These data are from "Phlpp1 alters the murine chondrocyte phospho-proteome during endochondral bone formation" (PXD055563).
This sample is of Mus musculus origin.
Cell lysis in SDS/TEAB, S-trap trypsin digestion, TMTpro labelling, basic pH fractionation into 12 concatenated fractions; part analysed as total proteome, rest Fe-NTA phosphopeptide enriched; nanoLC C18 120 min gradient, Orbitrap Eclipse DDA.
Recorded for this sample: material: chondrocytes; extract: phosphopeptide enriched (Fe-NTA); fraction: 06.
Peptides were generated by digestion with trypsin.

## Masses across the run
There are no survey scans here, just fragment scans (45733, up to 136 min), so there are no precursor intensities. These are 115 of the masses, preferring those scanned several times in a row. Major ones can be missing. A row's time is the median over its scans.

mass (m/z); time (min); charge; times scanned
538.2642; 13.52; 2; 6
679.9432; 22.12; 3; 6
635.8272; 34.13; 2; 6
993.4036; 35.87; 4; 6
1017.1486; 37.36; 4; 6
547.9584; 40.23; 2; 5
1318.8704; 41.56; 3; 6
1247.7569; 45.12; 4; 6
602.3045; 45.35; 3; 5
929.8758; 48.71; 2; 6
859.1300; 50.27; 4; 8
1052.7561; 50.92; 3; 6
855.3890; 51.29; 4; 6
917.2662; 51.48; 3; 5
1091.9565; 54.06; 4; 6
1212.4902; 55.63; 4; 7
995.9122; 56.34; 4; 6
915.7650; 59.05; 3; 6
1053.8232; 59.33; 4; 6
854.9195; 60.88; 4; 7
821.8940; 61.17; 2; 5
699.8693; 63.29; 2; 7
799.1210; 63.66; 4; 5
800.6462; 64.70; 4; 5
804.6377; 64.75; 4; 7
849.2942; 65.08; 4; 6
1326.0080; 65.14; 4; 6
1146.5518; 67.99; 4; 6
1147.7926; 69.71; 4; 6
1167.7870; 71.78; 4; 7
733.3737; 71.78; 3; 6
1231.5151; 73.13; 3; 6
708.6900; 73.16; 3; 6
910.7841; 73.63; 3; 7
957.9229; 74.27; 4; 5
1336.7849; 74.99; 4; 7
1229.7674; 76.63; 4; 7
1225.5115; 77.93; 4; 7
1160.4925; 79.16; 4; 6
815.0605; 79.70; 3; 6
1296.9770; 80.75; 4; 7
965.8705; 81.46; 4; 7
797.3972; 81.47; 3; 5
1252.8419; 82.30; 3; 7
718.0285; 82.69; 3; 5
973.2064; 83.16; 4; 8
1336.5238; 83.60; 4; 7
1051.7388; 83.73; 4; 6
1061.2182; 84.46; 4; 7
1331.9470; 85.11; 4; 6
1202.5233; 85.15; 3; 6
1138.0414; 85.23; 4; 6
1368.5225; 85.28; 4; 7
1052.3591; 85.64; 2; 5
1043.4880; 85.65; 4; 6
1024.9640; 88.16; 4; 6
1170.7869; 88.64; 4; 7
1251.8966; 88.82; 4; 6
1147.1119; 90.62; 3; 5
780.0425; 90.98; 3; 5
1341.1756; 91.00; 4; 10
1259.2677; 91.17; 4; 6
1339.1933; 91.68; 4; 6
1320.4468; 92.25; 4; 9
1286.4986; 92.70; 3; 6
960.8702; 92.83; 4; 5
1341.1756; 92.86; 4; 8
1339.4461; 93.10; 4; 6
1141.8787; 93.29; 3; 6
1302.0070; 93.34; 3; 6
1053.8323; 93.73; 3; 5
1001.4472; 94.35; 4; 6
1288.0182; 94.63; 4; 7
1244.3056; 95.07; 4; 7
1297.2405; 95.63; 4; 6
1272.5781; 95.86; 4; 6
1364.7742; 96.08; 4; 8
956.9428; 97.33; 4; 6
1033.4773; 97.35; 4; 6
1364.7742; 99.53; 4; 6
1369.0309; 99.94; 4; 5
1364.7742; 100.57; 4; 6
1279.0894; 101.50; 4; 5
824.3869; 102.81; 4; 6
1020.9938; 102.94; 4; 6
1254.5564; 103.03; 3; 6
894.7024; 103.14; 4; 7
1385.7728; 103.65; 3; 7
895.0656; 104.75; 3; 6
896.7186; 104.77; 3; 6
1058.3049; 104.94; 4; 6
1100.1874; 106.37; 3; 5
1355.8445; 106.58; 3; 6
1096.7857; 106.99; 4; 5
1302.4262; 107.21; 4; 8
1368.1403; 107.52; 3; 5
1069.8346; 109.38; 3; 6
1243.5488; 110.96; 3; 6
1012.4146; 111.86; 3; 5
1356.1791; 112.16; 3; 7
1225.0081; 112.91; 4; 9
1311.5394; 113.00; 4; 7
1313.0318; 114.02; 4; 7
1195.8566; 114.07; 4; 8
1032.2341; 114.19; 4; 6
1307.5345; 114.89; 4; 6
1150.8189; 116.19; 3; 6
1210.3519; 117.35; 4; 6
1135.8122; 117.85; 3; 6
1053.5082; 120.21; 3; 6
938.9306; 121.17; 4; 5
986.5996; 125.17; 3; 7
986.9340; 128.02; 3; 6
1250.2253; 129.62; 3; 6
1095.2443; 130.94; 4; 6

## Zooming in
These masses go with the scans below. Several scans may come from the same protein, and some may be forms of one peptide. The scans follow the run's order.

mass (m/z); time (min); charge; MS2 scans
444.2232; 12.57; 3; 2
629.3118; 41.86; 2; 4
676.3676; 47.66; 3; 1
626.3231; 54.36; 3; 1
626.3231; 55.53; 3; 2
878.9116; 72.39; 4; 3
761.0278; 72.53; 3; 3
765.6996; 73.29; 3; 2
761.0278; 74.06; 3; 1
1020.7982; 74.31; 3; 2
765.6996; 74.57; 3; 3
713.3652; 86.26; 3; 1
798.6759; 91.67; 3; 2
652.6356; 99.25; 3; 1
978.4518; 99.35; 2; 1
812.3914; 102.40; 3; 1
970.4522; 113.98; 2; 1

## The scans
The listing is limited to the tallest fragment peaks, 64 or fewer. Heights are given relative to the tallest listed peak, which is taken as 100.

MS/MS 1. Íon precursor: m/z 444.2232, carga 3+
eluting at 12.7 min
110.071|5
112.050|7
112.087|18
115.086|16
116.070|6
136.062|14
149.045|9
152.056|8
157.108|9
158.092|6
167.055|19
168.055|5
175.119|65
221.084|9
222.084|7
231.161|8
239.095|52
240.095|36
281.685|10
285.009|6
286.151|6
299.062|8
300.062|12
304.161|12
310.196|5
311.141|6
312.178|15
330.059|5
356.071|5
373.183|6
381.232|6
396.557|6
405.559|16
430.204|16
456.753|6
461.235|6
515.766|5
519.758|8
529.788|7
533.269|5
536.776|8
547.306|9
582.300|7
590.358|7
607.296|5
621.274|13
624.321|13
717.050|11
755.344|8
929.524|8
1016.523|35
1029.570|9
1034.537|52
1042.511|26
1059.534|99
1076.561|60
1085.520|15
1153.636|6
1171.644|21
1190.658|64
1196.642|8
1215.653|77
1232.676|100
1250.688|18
Rank 1: (tmtpro)-RERDT(ph)GGR
Confidence: 45%
Could also be: none close
Source protein: Anoctamin-8 (Ano8, Q6PB70), if the peptide is right
Peak annotations: 112.087 = imm(R-NH3), 157.108 = y1-H2O, 158.092 = y1-NH3, 175.119 = y1, 231.161 = b1²⁺, 529.788 = b7-H3PO4²⁺, 590.358 = b2, 1042.511 = b5

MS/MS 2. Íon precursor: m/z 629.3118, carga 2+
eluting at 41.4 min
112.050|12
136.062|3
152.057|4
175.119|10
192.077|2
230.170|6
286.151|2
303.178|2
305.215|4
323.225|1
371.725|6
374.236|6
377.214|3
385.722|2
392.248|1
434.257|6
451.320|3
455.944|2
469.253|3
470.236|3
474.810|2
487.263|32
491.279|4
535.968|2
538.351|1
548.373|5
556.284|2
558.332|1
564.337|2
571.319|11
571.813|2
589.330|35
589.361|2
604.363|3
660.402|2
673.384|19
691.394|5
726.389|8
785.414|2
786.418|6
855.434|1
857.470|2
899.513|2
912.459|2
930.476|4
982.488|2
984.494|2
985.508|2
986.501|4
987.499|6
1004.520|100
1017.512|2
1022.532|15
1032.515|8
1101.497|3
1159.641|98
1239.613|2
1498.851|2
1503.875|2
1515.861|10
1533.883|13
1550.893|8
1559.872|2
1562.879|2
Rank 1: (tmtpro)-EGLS(ph)PSQR
Confidence: 99%
Could also be: none close
Source protein: Isoform 2 of TCF3 fusion partner homolog (Tfpt, Q3U1J1-2) (or a close relative)
Peak annotations: 175.119 = y1, 286.151 = y2-NH3, 303.178 = y2, 305.215 = whole tag, 434.257 = b1, 469.253 = y4-H2O, 470.236 = y4-NH3, 487.263 = y4, 491.279 = b2, 556.284 = y5-H3PO4, 604.363 = b3, 673.384 = b4-H3PO4, 726.389 = y7-H3PO4, 857.470 = b6-H3PO4

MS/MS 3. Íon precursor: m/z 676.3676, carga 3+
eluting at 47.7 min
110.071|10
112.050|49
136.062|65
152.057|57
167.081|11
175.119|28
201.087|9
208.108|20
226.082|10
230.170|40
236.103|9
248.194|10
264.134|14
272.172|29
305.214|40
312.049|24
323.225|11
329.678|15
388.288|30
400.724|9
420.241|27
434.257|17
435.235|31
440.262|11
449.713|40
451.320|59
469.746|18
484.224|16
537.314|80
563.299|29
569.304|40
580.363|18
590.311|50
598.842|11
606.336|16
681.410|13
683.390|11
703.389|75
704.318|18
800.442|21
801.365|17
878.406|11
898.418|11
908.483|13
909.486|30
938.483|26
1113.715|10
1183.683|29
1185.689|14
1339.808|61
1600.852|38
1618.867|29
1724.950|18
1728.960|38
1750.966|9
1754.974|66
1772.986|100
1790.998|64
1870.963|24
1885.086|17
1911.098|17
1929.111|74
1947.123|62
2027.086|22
Rank 1: (tmtpro)-DTS(ph)PEK(tmtpro)TEK(tmtpro)
Confidence: 75%
Could also be: (tmtpro)-DT(ph)SPEK(tmtpro)TEK(tmtpro) [15%]
Too few site-determining ions to place the modification firmly.
Source protein: Microtubule-associated protein 2 (Map2, P20357)
Peak annotations under the best match: 305.214 = whole tag, 420.241 = b1, 451.320 = y1, 580.363 = y2, 590.311 = b3-H3PO4, 681.410 = y3, 1113.715 = y4, 1339.808 = y6, 2027.086 = prec

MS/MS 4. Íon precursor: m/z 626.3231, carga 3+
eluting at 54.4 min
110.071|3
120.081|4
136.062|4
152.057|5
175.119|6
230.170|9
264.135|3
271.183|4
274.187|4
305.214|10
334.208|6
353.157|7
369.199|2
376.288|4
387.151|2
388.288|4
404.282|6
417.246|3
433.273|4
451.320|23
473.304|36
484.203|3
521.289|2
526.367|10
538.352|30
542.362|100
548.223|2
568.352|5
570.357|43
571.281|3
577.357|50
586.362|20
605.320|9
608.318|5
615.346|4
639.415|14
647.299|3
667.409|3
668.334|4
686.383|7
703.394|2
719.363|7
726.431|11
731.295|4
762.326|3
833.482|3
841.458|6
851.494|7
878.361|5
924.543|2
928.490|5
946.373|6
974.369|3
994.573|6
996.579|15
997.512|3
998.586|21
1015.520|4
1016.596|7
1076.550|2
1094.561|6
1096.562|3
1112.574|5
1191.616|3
Rank 1: (tmtpro)-VS(ph)PPPSSDTSSK(tmtpro)
Confidence: 99%
Could also be: none close
Source protein: Zinc finger protein SNAI2 (Snai2, P97469)
Peak annotations: 305.214 = whole tag, 376.288 = a1, 387.151 = internal PSSD, 404.282 = b1, 451.320 = y1, 473.304 = b2-H3PO4, 484.203 = internal PPSSD, 538.352 = y2, 570.357 = b3-H3PO4, 571.281 = b2, 605.320 = y9²⁺, 667.409 = b4-H3PO4, 668.334 = b3, 726.431 = y4, 841.458 = y5, 851.494 = b6-H3PO4, 928.490 = y6, 997.512 = y7-H2O, 1015.520 = y7, 1094.561 = y8-H2O, 1112.574 = y8, 1191.616 = y9-H2O

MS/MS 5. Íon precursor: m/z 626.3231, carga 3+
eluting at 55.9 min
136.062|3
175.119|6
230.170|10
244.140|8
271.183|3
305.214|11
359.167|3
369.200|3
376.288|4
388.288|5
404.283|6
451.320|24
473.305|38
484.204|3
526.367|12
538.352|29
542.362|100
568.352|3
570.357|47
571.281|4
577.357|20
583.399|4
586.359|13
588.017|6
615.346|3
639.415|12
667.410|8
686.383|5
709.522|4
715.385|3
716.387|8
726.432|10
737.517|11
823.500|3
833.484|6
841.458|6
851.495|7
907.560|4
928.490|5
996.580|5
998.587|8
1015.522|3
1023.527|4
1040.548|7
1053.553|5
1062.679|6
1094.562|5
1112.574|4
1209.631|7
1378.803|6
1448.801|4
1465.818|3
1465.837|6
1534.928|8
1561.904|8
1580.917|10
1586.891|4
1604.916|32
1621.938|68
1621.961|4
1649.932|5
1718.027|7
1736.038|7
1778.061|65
The same precursor as scan 4, but 2 min later. The peaks in common include that scan's b2, y1, y2, y4, y5, y6, y7 and y8.
Rank 1: (tmtpro)-VS(ph)PPPSSDTSSK(tmtpro)
Confidence: 99%
Could also be: none close
Source protein: Zinc finger protein SNAI2 (Snai2, P97469)
Peak annotations: 305.214 = whole tag, 376.288 = a1, 404.283 = b1, 451.320 = y1, 473.305 = b2-H3PO4, 484.204 = internal PPSSD, 538.352 = y2, 570.357 = b3-H3PO4, 571.281 = b2, 667.410 = b4-H3PO4, 726.432 = y4, 841.458 = y5, 851.495 = b6-H3PO4, 928.490 = y6, 1015.522 = y7, 1053.553 = b8-H3PO4, 1094.562 = y8-H2O, 1112.574 = y8, 1209.631 = y9

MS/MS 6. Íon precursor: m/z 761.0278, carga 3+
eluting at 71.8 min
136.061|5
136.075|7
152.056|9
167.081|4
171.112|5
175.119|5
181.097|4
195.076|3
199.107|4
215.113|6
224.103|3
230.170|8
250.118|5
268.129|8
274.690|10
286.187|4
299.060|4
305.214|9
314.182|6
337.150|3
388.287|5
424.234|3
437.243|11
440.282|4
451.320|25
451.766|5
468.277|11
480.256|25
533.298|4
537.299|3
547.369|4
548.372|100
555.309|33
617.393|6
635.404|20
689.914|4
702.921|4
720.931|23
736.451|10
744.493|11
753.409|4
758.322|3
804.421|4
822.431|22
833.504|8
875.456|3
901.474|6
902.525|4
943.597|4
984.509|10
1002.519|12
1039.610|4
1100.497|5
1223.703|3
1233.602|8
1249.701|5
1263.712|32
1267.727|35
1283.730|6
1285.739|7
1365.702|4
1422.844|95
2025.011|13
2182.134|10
Rank 1: (tmtpro)-YSPTS(ph)PTYS(ph)PTSPK(tmtpro)
Confidence: 98%
Could also be: none close
Source protein: DNA-directed RNA polymerase II subunit RPB1 (Polr2a, P08775)
Peak annotations: 136.075 = imm(Y), 171.112 = internal PT-CO, 181.097 = internal PT-H2O, 199.107 = internal PT, 274.690 = y2²⁺, 305.214 = whole tag, 440.282 = a1, 451.320 = y1, 451.766 = y6-H3PO4²⁺, 468.277 = b1, 533.298 = y7-H3PO4²⁺, 537.299 = b2-H2O, 548.372 = y2, 555.309 = b2, 617.393 = y3-H2O, 635.404 = y3, 736.451 = y4, 753.409 = b4, 822.431 = b5-H3PO4, 833.504 = y5, 902.525 = y6-H3PO4, 1100.497 = b7-H2O

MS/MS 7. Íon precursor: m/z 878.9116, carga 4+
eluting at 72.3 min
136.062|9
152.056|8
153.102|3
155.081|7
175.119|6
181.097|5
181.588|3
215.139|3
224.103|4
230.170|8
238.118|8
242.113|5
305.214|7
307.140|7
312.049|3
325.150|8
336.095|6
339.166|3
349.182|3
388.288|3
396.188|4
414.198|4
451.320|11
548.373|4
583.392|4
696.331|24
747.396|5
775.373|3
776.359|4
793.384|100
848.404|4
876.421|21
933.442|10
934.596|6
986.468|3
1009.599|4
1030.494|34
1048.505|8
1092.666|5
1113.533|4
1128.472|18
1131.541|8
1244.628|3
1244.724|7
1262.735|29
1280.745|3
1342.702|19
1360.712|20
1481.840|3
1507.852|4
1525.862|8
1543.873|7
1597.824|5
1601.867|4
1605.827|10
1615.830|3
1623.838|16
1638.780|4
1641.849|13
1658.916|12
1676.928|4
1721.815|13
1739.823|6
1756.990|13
Rank 1: (tmtpro)-AGK(tmtpro)S(ph)GTST(ph)PTTPGSTAITPGT(ph)PPSYSSR
Confidence: 20%
Could also be: (tmtpro)-AGK(tmtpro)S(ph)GTSTPTT(ph)PGSTAITPGT(ph)PPSYSSR [15%]; (tmtpro)-AGK(tmtpro)S(ph)GTS(ph)TPTTPGSTAITPGT(ph)PPSYSSR [15%]; (tmtpro)-AGK(tmtpro)S(ph)GTSTPTTPGS(ph)TAITPGT(ph)PPSYSSR [5%]
Too few site-determining ions to place the modification firmly.
Source protein: Microtubule-associated protein 2 (Map2, P20357), if the peptide is right
Peak annotations under the best match: 155.081 = internal PG, 175.119 = y1, 215.139 = internal IT, 224.103 = internal PGS-H2O, 242.113 = internal PGS, 305.214 = whole tag, 336.095 = internal PGT(ph), 349.182 = y3, 414.198 = internal PGSTA, 696.331 = y6, 775.373 = y7-H2O, 776.359 = y7-NH3, 793.384 = y7, 876.421 = y8-H3PO4, 933.442 = y9-H3PO4, 934.596 = b4-H3PO4, 1030.494 = y10-H3PO4, 1092.666 = b6-H3PO4, 1128.472 = y10, 1131.541 = y11-H3PO4, 1244.628 = y12-H3PO4, 1360.712 = b8-H3PO4, 1638.780 = b10-H2O, 1739.823 = b11-H2O

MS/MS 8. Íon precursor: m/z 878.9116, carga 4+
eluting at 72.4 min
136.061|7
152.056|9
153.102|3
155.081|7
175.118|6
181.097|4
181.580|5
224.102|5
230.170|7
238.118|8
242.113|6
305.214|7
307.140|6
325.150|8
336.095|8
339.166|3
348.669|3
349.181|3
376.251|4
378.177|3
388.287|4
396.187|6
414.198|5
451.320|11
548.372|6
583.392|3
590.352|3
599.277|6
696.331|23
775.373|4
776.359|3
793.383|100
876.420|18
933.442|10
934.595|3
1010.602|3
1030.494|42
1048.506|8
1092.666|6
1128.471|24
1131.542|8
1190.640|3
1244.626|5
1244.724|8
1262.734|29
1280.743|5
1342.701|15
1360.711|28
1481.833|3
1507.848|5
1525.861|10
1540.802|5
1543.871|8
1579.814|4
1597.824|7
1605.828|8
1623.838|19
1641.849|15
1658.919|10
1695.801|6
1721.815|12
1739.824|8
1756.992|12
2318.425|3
Rank 1: (tmtpro)-AGK(tmtpro)S(ph)GTSTPTT(ph)PGSTAITPGT(ph)PPSYSSR
Confidence: 40%
Could also be: (tmtpro)-AGK(tmtpro)S(ph)GTST(ph)PTTPGSTAITPGT(ph)PPSYSSR [20%]; (tmtpro)-AGK(tmtpro)S(ph)GTSTPT(ph)TPGSTAITPGT(ph)PPSYSSR [15%]; (tmtpro)-AGK(tmtpro)S(ph)GTSTPTTPGS(ph)TAITPGT(ph)PPSYSSR [10%]
Too few site-determining ions to place the modification firmly.
Source protein: Microtubule-associated protein 2 (Map2, P20357)
Peak annotations under the best match: 155.081 = internal PG, 175.118 = y1, 224.102 = internal PGS-H2O, 242.113 = internal PGS, 305.214 = whole tag, 336.095 = internal T(ph)PG, 348.669 = y6²⁺, 349.181 = y3, 376.251 = b1, 414.198 = internal PGSTA, 590.352 = b7-H3PO4²⁺, 599.277 = y5, 696.331 = y6, 775.373 = y7-H2O, 776.359 = y7-NH3, 793.383 = y7, 876.420 = y8-H3PO4, 933.442 = y9-H3PO4, 934.595 = b4-H3PO4, 1030.494 = y10-H3PO4, 1092.666 = b6-H3PO4, 1128.471 = y10, 1131.542 = y11-H3PO4, 1190.640 = b6, 1244.626 = y12-H3PO4, 1280.743 = b8-H3PO4, 1360.711 = b8-H2O, 1739.824 = b11-H2O

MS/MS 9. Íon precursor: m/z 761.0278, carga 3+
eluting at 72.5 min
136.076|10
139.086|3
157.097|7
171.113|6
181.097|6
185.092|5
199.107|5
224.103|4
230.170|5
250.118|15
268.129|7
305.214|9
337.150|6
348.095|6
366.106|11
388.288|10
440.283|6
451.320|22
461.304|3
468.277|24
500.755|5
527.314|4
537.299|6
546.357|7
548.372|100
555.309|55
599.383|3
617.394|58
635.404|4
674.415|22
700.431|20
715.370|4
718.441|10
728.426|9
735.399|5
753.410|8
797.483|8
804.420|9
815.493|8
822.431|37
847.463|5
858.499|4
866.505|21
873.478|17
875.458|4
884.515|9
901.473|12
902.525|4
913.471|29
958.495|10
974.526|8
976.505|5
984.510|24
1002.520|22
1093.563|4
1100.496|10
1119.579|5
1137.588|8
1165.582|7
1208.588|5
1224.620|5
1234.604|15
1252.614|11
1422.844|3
The same precursor as scan 6. A modification may sit on another residue here, which would move the fragments between the two sites. Shared peaks include that scan's b1, b2, b4, y1 and y2.
Rank 1: (tmtpro)-YSPTS(ph)PTYSPTS(ph)PK(tmtpro)
Confidence: 95%
Could also be: none close
Source protein: DNA-directed RNA polymerase II subunit RPB1 (Polr2a, P08775)
Peak annotations: 136.076 = imm(Y), 157.097 = internal SP-CO, 171.113 = internal PT-CO, 181.097 = internal PT-H2O, 185.092 = internal SP, 199.107 = internal PT, 305.214 = whole tag, 348.095 = internal PTS(ph)-H2O, 366.106 = internal PTS(ph), 440.283 = a1, 451.320 = y1, 468.277 = b1, 500.755 = y6²⁺, 527.314 = a2, 537.299 = b2-H2O, 548.372 = y2, 555.309 = b2, 617.394 = y3-H3PO4, 715.370 = y3, 718.441 = y4-H3PO4, 735.399 = b4-H2O, 753.410 = b4, 815.493 = y5-H3PO4, 822.431 = b5-H3PO4, 902.525 = y6-H3PO4, 913.471 = y5, 1100.496 = b7-H2O

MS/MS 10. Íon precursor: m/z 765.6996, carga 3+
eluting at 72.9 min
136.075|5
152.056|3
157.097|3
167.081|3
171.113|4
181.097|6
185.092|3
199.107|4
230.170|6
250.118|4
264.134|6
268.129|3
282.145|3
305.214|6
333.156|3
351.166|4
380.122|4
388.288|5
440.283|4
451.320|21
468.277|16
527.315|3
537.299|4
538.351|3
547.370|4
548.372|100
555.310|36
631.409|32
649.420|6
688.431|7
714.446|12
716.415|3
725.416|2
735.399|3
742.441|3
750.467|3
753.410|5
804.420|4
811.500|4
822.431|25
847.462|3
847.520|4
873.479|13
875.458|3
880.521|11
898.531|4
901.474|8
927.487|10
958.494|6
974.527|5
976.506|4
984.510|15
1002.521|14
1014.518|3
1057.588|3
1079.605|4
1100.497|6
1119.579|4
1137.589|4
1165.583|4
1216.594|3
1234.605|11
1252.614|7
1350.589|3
Rank 1: (tmtpro)-YSPTS(ph)PTYS(ph)PTTPK(tmtpro)
Confidence: 95%
Could also be: none close
Source protein: DNA-directed RNA polymerase II subunit RPB1 (Polr2a, P08775)
Peak annotations: 136.075 = imm(Y), 157.097 = internal SP-CO, 167.081 = internal SP-H2O, 171.113 = internal PT-CO, 181.097 = internal PT-H2O, 185.092 = internal SP, 199.107 = internal PT, 305.214 = whole tag, 440.283 = a1, 451.320 = y1, 468.277 = b1, 527.315 = a2, 537.299 = b2-H2O, 548.372 = y2, 555.310 = b2, 631.409 = y3-H2O, 649.420 = y3, 725.416 = a4, 735.399 = b4-H2O, 750.467 = y4, 753.410 = b4, 822.431 = b5-H3PO4, 847.520 = y5, 1014.518 = y6, 1079.605 = y7-H3PO4, 1100.497 = b7-H2O, 1350.589 = b9-H3PO4

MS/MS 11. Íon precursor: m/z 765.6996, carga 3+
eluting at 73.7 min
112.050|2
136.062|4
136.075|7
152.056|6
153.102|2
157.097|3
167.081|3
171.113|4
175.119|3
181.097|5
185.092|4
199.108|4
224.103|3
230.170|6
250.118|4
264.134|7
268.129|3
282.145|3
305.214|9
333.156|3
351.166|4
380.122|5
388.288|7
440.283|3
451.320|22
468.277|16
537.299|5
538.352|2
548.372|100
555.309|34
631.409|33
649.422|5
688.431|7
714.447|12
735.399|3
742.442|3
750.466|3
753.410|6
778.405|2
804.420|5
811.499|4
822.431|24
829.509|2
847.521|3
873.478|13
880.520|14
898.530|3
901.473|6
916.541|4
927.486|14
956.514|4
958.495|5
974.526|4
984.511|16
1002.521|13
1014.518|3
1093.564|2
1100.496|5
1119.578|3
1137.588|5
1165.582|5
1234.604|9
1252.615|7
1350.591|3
The same precursor as scan 10. Shared peaks include scan 10's b2, b4, y1, y2, y3, y4, y5 and y6.
Rank 1: (tmtpro)-YSPTS(ph)PTYS(ph)PTTPK(tmtpro)
Confidence: 90%
Could also be: none close
Source protein: DNA-directed RNA polymerase II subunit RPB1 (Polr2a, P08775)
Peak annotations: 136.075 = imm(Y), 157.097 = internal SP-CO, 167.081 = internal SP-H2O, 171.113 = internal PT-CO, 181.097 = internal PT-H2O, 185.092 = internal SP, 199.108 = internal PT, 305.214 = whole tag, 440.283 = a1, 451.320 = y1, 468.277 = b1, 537.299 = b2-H2O, 548.372 = y2, 555.309 = b2, 631.409 = y3-H2O, 649.422 = y3, 735.399 = b4-H2O, 750.466 = y4, 753.410 = b4, 822.431 = b5-H3PO4, 829.509 = y5-H2O, 847.521 = y5, 916.541 = y6-H3PO4, 1014.518 = y6, 1100.496 = b7-H2O, 1350.591 = b9-H3PO4

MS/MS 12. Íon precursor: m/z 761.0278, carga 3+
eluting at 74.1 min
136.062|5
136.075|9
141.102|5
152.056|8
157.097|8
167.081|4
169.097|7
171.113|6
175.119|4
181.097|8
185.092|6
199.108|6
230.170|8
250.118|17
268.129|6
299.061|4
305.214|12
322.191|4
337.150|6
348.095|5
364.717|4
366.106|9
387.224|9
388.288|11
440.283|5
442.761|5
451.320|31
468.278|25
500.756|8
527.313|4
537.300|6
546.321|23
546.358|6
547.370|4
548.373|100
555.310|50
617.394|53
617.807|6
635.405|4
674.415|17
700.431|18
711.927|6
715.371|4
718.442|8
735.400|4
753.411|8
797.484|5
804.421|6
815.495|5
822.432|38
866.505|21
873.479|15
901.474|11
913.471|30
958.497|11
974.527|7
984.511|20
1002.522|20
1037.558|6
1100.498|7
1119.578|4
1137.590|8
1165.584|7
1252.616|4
Same precursor as scan 6, but 2 min later. A modification may sit on another residue here, which would move the fragments between the two sites. The peaks in common include that scan's b1, b2, b4, y1 and y2.
Rank 1: (tmtpro)-YSPTS(ph)PTYSPTS(ph)PK(tmtpro)
Confidence: 80%
Could also be: (tmtpro)-YSPTS(ph)PTYSPT(ph)SPK(tmtpro) [10%]
Too few site-determining ions to place the modification firmly.
Source protein: DNA-directed RNA polymerase II subunit RPB1 (Polr2a, P08775)
Peak annotations under the best match: 136.075 = imm(Y), 157.097 = internal SP-CO, 167.081 = internal SP-H2O, 171.113 = internal PT-CO, 181.097 = internal PT-H2O, 185.092 = internal SP, 199.108 = internal PT, 305.214 = whole tag, 348.095 = internal PTS(ph)-H2O, 366.106 = internal PTS(ph), 440.283 = a1, 451.320 = y1, 468.278 = b1, 500.756 = y6²⁺, 527.313 = a2, 537.300 = b2-H2O, 548.373 = y2, 555.310 = b2, 617.394 = y3-H3PO4, 715.371 = y3, 718.442 = y4-H3PO4, 735.400 = b4-H2O, 753.411 = b4, 815.495 = y5-H3PO4, 822.432 = b5-H3PO4, 913.471 = y5, 1100.498 = b7-H2O

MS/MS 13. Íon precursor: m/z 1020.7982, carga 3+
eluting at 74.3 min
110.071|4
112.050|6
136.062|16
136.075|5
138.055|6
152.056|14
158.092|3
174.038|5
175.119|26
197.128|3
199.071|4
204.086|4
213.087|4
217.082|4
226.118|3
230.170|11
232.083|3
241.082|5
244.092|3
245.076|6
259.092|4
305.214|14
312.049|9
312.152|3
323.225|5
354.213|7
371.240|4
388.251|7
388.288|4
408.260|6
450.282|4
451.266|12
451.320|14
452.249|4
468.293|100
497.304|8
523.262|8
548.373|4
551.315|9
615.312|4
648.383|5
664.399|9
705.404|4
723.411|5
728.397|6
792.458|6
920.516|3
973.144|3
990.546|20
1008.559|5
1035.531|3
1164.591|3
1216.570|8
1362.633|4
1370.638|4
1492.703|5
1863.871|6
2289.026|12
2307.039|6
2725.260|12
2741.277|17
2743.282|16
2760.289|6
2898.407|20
Rank 1: (tmtpro)-M(ox)YLQQDELEEEEDERGPT(ph)PPVR
Confidence: 99%
Could also be: none close
Source protein: Roundabout guidance receptor 1 (Robo1, A0A338P6F7)
Peak annotations: 136.075 = imm(Y), 158.092 = y1-NH3, 175.119 = y1, 305.214 = whole tag, 354.213 = y3-NH3, 371.240 = y3, 450.282 = y4-H2O, 451.266 = y4-NH3, 452.249 = b1, 468.293 = y4, 551.315 = b2-CH4SO, 615.312 = b2, 648.383 = y6-H3PO4, 664.399 = b3-CH4SO, 705.404 = y7-H3PO4, 728.397 = b3, 792.458 = b4-CH4SO, 920.516 = b5-CH4SO, 990.546 = y9-H3PO4, 1164.591 = b7-CH4SO, 1492.703 = y13-H3PO4, 1863.871 = y16-H3PO4

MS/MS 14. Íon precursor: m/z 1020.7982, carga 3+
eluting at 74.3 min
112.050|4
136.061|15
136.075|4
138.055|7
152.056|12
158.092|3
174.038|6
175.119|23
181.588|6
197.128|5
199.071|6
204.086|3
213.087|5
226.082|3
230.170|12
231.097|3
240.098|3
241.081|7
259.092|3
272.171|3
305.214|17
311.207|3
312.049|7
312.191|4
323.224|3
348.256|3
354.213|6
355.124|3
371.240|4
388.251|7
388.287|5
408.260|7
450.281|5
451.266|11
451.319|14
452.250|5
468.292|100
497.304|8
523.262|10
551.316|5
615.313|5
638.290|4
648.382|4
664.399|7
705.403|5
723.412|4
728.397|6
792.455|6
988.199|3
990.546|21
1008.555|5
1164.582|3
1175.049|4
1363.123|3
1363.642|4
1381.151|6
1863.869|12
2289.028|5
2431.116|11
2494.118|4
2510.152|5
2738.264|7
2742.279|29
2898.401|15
Same precursor as scan 13 and at about the same time. Shared peaks include scan 13's b1, b2, b3, y1, y3 and y4.
Rank 1: (tmtpro)-M(ox)YLQQDELEEEEDERGPT(ph)PPVR
Confidence: 99%
Could also be: none close
Source protein: Roundabout guidance receptor 1 (Robo1, A0A338P6F7)
Peak annotations: 136.075 = imm(Y), 158.092 = y1-NH3, 175.119 = y1, 305.214 = whole tag, 354.213 = y3-NH3, 371.240 = y3, 450.281 = y4-H2O, 451.266 = y4-NH3, 452.250 = b1, 468.292 = y4, 551.316 = b2-CH4SO, 615.313 = b2, 648.382 = y6-H3PO4, 664.399 = b3-CH4SO, 705.403 = y7-H3PO4, 728.397 = b3, 792.455 = b4-CH4SO, 990.546 = y9-H3PO4, 1164.582 = b7-CH4SO, 1863.869 = y16-H3PO4

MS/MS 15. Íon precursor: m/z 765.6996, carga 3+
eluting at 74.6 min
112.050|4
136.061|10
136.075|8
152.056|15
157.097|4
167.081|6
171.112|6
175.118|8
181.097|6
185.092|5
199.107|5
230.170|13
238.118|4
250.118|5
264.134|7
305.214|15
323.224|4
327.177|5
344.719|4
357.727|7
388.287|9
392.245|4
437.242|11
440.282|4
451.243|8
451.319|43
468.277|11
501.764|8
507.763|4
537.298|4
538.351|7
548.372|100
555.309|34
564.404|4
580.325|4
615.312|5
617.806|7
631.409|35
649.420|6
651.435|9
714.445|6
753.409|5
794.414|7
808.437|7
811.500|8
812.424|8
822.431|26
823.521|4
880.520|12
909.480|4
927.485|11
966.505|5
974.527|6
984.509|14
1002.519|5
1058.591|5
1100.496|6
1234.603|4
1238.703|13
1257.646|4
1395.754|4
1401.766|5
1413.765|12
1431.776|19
The same precursor as scan 10, but 2 min later. A modification may sit on another residue here, which would move the fragments between the two sites. Shared peaks include scan 10's b1, b2, b4, y1 and y2.
Rank 1: (tmtpro)-YSPTS(ph)PTYSPTT(ph)PK(tmtpro)
Confidence: 50%
Could also be: (tmtpro)-YSPTS(ph)PTYSPT(ph)TPK(tmtpro) [35%]; (tmtpro)-YSPTS(ph)PTYS(ph)PTTPK(tmtpro) [5%]
Too few site-determining ions to place the modification firmly.
Source protein: DNA-directed RNA polymerase II subunit RPB1 (Polr2a, P08775)
Peak annotations under the best match: 136.075 = imm(Y), 157.097 = internal SP-CO, 167.081 = internal SP-H2O, 171.112 = internal PT-CO, 181.097 = internal PT-H2O, 185.092 = internal SP, 199.107 = internal PT, 305.214 = whole tag, 440.282 = a1, 451.319 = y1, 468.277 = b1, 507.763 = y6²⁺, 537.298 = b2-H2O, 548.372 = y2, 555.309 = b2, 631.409 = y3-H3PO4, 753.409 = b4, 812.424 = y4-H2O, 822.431 = b5-H3PO4, 909.480 = y5-H2O, 927.485 = y5, 1100.496 = b7-H2O

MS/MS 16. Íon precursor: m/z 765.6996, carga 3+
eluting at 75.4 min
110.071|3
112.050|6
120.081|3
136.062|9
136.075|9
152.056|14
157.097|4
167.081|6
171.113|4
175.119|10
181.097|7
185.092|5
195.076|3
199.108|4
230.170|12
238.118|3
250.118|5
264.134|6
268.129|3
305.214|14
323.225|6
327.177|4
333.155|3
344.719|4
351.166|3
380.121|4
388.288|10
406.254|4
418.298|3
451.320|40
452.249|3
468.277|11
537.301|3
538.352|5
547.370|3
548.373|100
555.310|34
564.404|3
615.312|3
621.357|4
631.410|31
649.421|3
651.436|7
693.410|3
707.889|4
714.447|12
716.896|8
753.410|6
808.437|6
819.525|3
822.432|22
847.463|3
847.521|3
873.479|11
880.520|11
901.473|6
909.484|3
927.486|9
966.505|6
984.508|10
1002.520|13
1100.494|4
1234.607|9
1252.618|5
Rank 1: (tmtpro)-YSPTS(ph)PTYS(ph)PTTPK(tmtpro)
Confidence: 45%
Could also be: (tmtpro)-YSPTS(ph)PTYSPTT(ph)PK(tmtpro) [20%]; (tmtpro)-YSPTS(ph)PT(ph)YSPTTPK(tmtpro) [10%]; (tmtpro)-YSPTS(ph)PTYSPT(ph)TPK(tmtpro) [10%]
Too few site-determining ions to place the modification firmly.
Source protein: DNA-directed RNA polymerase II subunit RPB1 (Polr2a, P08775)
Peak annotations under the best match: 136.075 = imm(Y), 157.097 = internal SP-CO, 167.081 = internal SP-H2O, 171.113 = internal PT-CO, 181.097 = internal PT-H2O, 185.092 = internal SP, 199.108 = internal PT, 305.214 = whole tag, 451.320 = y1, 468.277 = b1, 537.301 = b2-H2O, 548.373 = y2, 555.310 = b2, 631.410 = y3-H2O, 649.421 = y3, 753.410 = b4, 822.432 = b5-H3PO4, 847.521 = y5, 1100.494 = b7-H2O

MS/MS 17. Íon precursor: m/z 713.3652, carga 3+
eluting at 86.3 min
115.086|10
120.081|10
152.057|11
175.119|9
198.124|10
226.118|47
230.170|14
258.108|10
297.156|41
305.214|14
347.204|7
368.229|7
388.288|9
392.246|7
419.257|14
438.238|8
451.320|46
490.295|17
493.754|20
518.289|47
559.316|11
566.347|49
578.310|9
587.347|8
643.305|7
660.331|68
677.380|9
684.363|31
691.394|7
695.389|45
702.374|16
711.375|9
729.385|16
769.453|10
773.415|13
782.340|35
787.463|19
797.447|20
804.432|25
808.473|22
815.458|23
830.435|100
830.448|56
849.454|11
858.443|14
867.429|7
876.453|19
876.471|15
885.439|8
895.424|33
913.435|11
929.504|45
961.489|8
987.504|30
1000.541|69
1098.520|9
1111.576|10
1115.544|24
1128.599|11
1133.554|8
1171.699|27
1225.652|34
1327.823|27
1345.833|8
Rank 1: (tmtpro)-SGS(ph)PSLPQAVGLPSEATR
Confidence: 99%
Could also be: none close
Source protein: RAD51-associated protein 1 (Rad51ap1, Q8C551)
Peak annotations: 175.119 = y1, 297.156 = internal PQA, 305.214 = whole tag, 347.204 = y3, 392.246 = b1, 518.289 = b3-H3PO4, 643.305 = y6-NH3, 660.331 = y6, 702.374 = b5-H3PO4, 773.415 = y7, 782.340 = b5-H2O, 815.458 = b6-H3PO4, 830.435 = y8, 885.439 = a6, 895.424 = b6-H2O, 913.435 = b6, 929.504 = y9, 1000.541 = y10, 1111.576 = y11-NH3, 1128.599 = y11, 1225.652 = y12

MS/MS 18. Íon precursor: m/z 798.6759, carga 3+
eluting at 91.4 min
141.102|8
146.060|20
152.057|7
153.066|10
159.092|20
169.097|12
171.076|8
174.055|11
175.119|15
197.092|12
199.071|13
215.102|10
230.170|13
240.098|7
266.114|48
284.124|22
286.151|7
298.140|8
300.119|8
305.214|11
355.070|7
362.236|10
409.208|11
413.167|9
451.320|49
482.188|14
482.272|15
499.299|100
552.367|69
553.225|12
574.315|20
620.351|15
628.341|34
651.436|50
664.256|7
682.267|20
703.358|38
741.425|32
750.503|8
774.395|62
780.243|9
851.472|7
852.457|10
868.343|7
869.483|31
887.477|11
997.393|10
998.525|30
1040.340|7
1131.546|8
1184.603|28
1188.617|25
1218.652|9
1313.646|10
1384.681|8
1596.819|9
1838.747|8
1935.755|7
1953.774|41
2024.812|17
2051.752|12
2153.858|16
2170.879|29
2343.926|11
Rank 1: (ac)-ATS(ph)EPAESDAEWEQLEPVQR
Confidence: 60%
Could also be: (ac)-ATSEPAES(ph)DAEWEQLEPVQR [35%]
Too few site-determining ions to place the modification firmly.
Source protein: Zinc finger protein 37 (Zfp37, Q6P3Z4)
Peak annotations under the best match: 159.092 = imm(W), 175.119 = y1, 197.092 = b2-H2O, 215.102 = b2, 284.124 = b3-H3PO4, 286.151 = y2-NH3, 298.140 = internal EPA, 413.167 = b4-H3PO4, 482.272 = y4-NH3, 499.299 = y4, 628.341 = y5, 741.425 = y6, 851.472 = y7-H2O, 852.457 = y7-NH3, 869.483 = y7, 998.525 = y8, 1184.603 = y9, 1313.646 = y10, 1384.681 = y11

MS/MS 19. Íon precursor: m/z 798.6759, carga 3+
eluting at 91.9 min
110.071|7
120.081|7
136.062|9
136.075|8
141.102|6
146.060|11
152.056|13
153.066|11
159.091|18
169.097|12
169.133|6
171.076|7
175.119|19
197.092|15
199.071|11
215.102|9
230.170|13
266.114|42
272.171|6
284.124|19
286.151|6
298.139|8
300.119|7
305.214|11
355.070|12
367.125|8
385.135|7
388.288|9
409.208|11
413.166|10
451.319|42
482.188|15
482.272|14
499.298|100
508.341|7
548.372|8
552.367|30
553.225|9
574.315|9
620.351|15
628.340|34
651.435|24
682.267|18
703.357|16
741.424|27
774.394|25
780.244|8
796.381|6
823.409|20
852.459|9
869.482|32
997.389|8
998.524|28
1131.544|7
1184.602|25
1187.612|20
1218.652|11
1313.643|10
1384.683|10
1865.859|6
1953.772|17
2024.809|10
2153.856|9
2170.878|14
Rank 1: (ac)-ATS(ph)EPAESDAEWEQLEPVQR
Confidence: 50%
Could also be: (ac)-ATSEPAES(ph)DAEWEQLEPVQR [45%]
Too few site-determining ions to place the modification firmly.
Source protein: Zinc finger protein 37 (Zfp37, Q6P3Z4)
Peak annotations under the best match: 159.091 = imm(W), 175.119 = y1, 197.092 = b2-H2O, 215.102 = b2, 284.124 = b3-H3PO4, 286.151 = y2-NH3, 298.139 = internal EPA, 413.166 = b4-H3PO4, 482.272 = y4-NH3, 499.298 = y4, 628.340 = y5, 741.424 = y6, 852.459 = y7-NH3, 869.482 = y7, 998.524 = y8, 1184.602 = y9, 1313.643 = y10, 1384.683 = y11, 1865.859 = y16-H2O

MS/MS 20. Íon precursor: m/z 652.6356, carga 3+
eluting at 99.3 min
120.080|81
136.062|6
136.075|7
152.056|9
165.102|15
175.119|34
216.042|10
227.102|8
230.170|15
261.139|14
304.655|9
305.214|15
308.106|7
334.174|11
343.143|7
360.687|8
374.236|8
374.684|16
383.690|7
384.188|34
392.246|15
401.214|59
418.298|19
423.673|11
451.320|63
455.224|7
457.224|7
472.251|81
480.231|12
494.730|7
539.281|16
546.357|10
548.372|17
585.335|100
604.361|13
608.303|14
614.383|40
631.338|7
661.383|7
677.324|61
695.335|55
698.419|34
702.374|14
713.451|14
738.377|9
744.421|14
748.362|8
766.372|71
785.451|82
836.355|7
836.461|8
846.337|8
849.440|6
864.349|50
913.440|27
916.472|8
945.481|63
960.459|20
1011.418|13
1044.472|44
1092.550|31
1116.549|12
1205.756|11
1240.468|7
Rank 1: (tmtpro)-SM(ox)S(ph)SAFC(cam)SLLAPER
Confidence: 95%
Could also be: none close
Source protein: Ras and Rab interactor 1 (Rin1, Q921Q7)
Peak annotations: 120.080 = imm(F), 175.119 = y1, 227.102 = internal PE, 305.214 = whole tag, 308.106 = internal FC(cam), 384.188 = y3-NH3, 392.246 = b1, 401.214 = y3, 455.224 = y4-NH3, 472.251 = y4, 539.281 = b2, 585.335 = y5, 608.303 = b3-H3PO4, 695.335 = b4-H3PO4, 698.419 = y6, 766.372 = b5-H3PO4, 785.451 = y7, 836.355 = a5, 846.337 = b5-H2O, 864.349 = b5, 913.440 = b6-H3PO4, 945.481 = y8, 1011.418 = b6, 1092.550 = y9, 1240.468 = b8-H2O

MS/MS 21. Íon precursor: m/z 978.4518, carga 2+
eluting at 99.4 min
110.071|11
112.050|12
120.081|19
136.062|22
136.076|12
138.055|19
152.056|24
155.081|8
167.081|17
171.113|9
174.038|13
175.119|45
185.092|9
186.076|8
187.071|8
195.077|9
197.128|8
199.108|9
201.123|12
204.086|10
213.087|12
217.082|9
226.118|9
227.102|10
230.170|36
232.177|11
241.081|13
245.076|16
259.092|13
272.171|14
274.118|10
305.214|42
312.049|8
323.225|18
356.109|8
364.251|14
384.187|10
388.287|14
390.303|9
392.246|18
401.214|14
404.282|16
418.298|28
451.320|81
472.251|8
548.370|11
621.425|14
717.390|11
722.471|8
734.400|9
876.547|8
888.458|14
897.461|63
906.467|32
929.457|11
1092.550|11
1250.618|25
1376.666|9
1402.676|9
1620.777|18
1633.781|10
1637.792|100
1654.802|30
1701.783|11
Same neutral mass as scan 20, at another charge and at about the same time. Shared peaks include that scan's b1, y1, y3, y4 and y9.
Rank 1: (tmtpro)-SM(ox)S(ph)SAFC(cam)SLLAPER
Confidence: 85%
Could also be: none close
Source protein: Ras and Rab interactor 1 (Rin1, Q921Q7)
Peak annotations: 120.081 = imm(F), 175.119 = y1, 305.214 = whole tag, 364.251 = a1, 384.187 = y3-NH3, 392.246 = b1, 401.214 = y3, 472.251 = y4, 929.457 = prec-H3PO4²⁺, 1092.550 = y9, 1250.618 = y11

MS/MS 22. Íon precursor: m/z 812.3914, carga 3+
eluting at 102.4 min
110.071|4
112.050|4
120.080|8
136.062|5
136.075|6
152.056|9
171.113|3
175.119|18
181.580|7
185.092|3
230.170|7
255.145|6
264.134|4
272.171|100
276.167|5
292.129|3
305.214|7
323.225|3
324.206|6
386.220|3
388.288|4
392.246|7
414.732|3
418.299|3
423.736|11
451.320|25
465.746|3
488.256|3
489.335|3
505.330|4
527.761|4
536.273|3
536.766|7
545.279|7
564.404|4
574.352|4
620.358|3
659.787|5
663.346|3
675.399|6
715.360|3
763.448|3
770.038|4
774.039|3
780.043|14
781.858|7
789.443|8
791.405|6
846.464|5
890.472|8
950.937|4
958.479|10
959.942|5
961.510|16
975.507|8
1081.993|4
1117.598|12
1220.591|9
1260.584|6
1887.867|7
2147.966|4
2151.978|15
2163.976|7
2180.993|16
Rank 1: (tmtpro)-SLS(ph)TNGENMGVAVQYLDPR
Confidence: 75%
Could also be: (tmtpro)-SLST(ph)NGENMGVAVQYLDPR [25%]
Too few site-determining ions to place the modification firmly.
Source protein: Mitogen-activated protein kinase kinase kinase 3 (Map3k3, Q61084)
Peak annotations under the best match: 136.075 = imm(Y), 171.113 = internal VA, 175.119 = y1, 255.145 = y2-NH3, 264.134 = internal QY-CO, 272.171 = y2, 292.129 = internal QY, 305.214 = whole tag, 392.246 = b1, 505.330 = b2, 574.352 = b3-H3PO4, 663.346 = y5, 675.399 = b4-H3PO4, 789.443 = b5-H3PO4, 791.405 = y6, 846.464 = b6-H3PO4, 890.472 = y7, 961.510 = y8, 975.507 = b7-H3PO4, 1117.598 = y10, 1220.591 = b9-H3PO4, 2163.976 = b17

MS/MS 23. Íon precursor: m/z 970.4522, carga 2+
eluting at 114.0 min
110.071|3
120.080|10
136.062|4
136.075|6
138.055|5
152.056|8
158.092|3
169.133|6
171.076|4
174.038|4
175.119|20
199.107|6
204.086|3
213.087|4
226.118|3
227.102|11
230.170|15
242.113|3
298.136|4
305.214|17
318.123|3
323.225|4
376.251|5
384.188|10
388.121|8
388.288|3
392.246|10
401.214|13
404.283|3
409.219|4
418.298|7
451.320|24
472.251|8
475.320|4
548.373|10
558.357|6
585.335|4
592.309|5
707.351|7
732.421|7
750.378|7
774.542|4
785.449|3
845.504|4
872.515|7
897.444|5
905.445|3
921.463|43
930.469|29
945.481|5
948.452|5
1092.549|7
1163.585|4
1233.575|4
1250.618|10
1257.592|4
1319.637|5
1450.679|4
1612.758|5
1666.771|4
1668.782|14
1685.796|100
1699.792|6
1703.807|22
Compared with scan 20, this peptide measures about 16.00 Da lighter. Shared peaks include that scan's b1, y1, y3, y4, y5, y7, y8 and y9.
Rank 1: (tmtpro)-SMS(ph)SAFC(cam)SLLAPER
Confidence: 98%
Could also be: none close
Source protein: Ras and Rab interactor 1 (Rin1, Q921Q7)
Peak annotations: 120.080 = imm(F), 158.092 = y1-NH3, 175.119 = y1, 305.214 = whole tag, 384.188 = y3-NH3, 392.246 = b1, 401.214 = y3, 472.251 = y4, 585.335 = y5, 592.309 = b3-H3PO4, 750.378 = b5-H3PO4, 785.449 = y7, 897.444 = b6-H3PO4, 921.463 = prec-H3PO4²⁺, 945.481 = y8, 1092.549 = y9, 1163.585 = y10, 1250.618 = y11, 1257.592 = b9-H3PO4, 1319.637 = y12-H3PO4, 1450.679 = y13-H3PO4

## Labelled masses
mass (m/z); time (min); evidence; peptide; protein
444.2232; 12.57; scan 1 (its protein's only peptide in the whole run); (tmtpro)-RERDT(ph)GGR (only a guess); Ano8, if the peptide is right (rests on one peptide)
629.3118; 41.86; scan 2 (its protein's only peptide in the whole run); (tmtpro)-EGLS(ph)PSQR; Tfpt (or a close relative) (rests on one peptide)
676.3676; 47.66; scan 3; (tmtpro)-DTS(ph)PEK(tmtpro)TEK(tmtpro) (site uncertain); Map2
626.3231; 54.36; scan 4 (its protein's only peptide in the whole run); (tmtpro)-VS(ph)PPPSSDTSSK(tmtpro); Snai2 (rests on one peptide)
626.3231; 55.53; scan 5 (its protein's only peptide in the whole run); (tmtpro)-VS(ph)PPPSSDTSSK(tmtpro); Snai2 (rests on one peptide)
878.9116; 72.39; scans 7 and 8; (tmtpro)-AGK(tmtpro)S(ph)GTSTPTT(ph)PGSTAITPGT(ph)PPSYSSR (site uncertain); Map2
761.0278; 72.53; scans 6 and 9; (tmtpro)-YSPTS(ph)PTYS(ph)PTSPK(tmtpro); Polr2a
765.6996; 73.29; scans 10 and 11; (tmtpro)-YSPTS(ph)PTYS(ph)PTTPK(tmtpro); Polr2a
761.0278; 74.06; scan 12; (tmtpro)-YSPTS(ph)PTYSPTS(ph)PK(tmtpro) (site uncertain); Polr2a
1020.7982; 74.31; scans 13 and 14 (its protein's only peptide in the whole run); (tmtpro)-M(ox)YLQQDELEEEEDERGPT(ph)PPVR; Robo1 (rests on one peptide)
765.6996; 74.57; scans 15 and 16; (tmtpro)-YSPTS(ph)PTYSPTT(ph)PK(tmtpro) (site uncertain); Polr2a
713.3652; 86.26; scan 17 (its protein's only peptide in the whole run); (tmtpro)-SGS(ph)PSLPQAVGLPSEATR; Rad51ap1 (rests on one peptide)
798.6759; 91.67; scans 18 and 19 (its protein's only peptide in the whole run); (ac)-ATS(ph)EPAESDAEWEQLEPVQR (site uncertain); Zfp37 (rests on one peptide)
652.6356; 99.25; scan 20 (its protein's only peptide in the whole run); (tmtpro)-SM(ox)S(ph)SAFC(cam)SLLAPER; Rin1 (rests on one peptide)
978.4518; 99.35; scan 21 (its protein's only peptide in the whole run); (tmtpro)-SM(ox)S(ph)SAFC(cam)SLLAPER; Rin1 (rests on one peptide)
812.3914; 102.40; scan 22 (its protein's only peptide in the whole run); (tmtpro)-SLS(ph)TNGENMGVAVQYLDPR (site uncertain); Map3k3 (rests on one peptide)
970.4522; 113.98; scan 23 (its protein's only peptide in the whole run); (tmtpro)-SMS(ph)SAFC(cam)SLLAPER; Rin1 (rests on one peptide)

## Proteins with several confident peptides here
- Scans 3 and 8: 2 peptides of Microtubule-associated protein 2 (Map2, P20357). These scans cover residues 1011-1019 and 1589-1616 of its 1828 residues. Scan 7 may belong here too.
- Scans 6, 9, 10, 11, 12, 15 and 16: 2 peptides of DNA-directed RNA polymerase II subunit RPB1 (Polr2a, P08775). These scans cover residues 1874-1887 and 1909-1922 of its 1970 residues.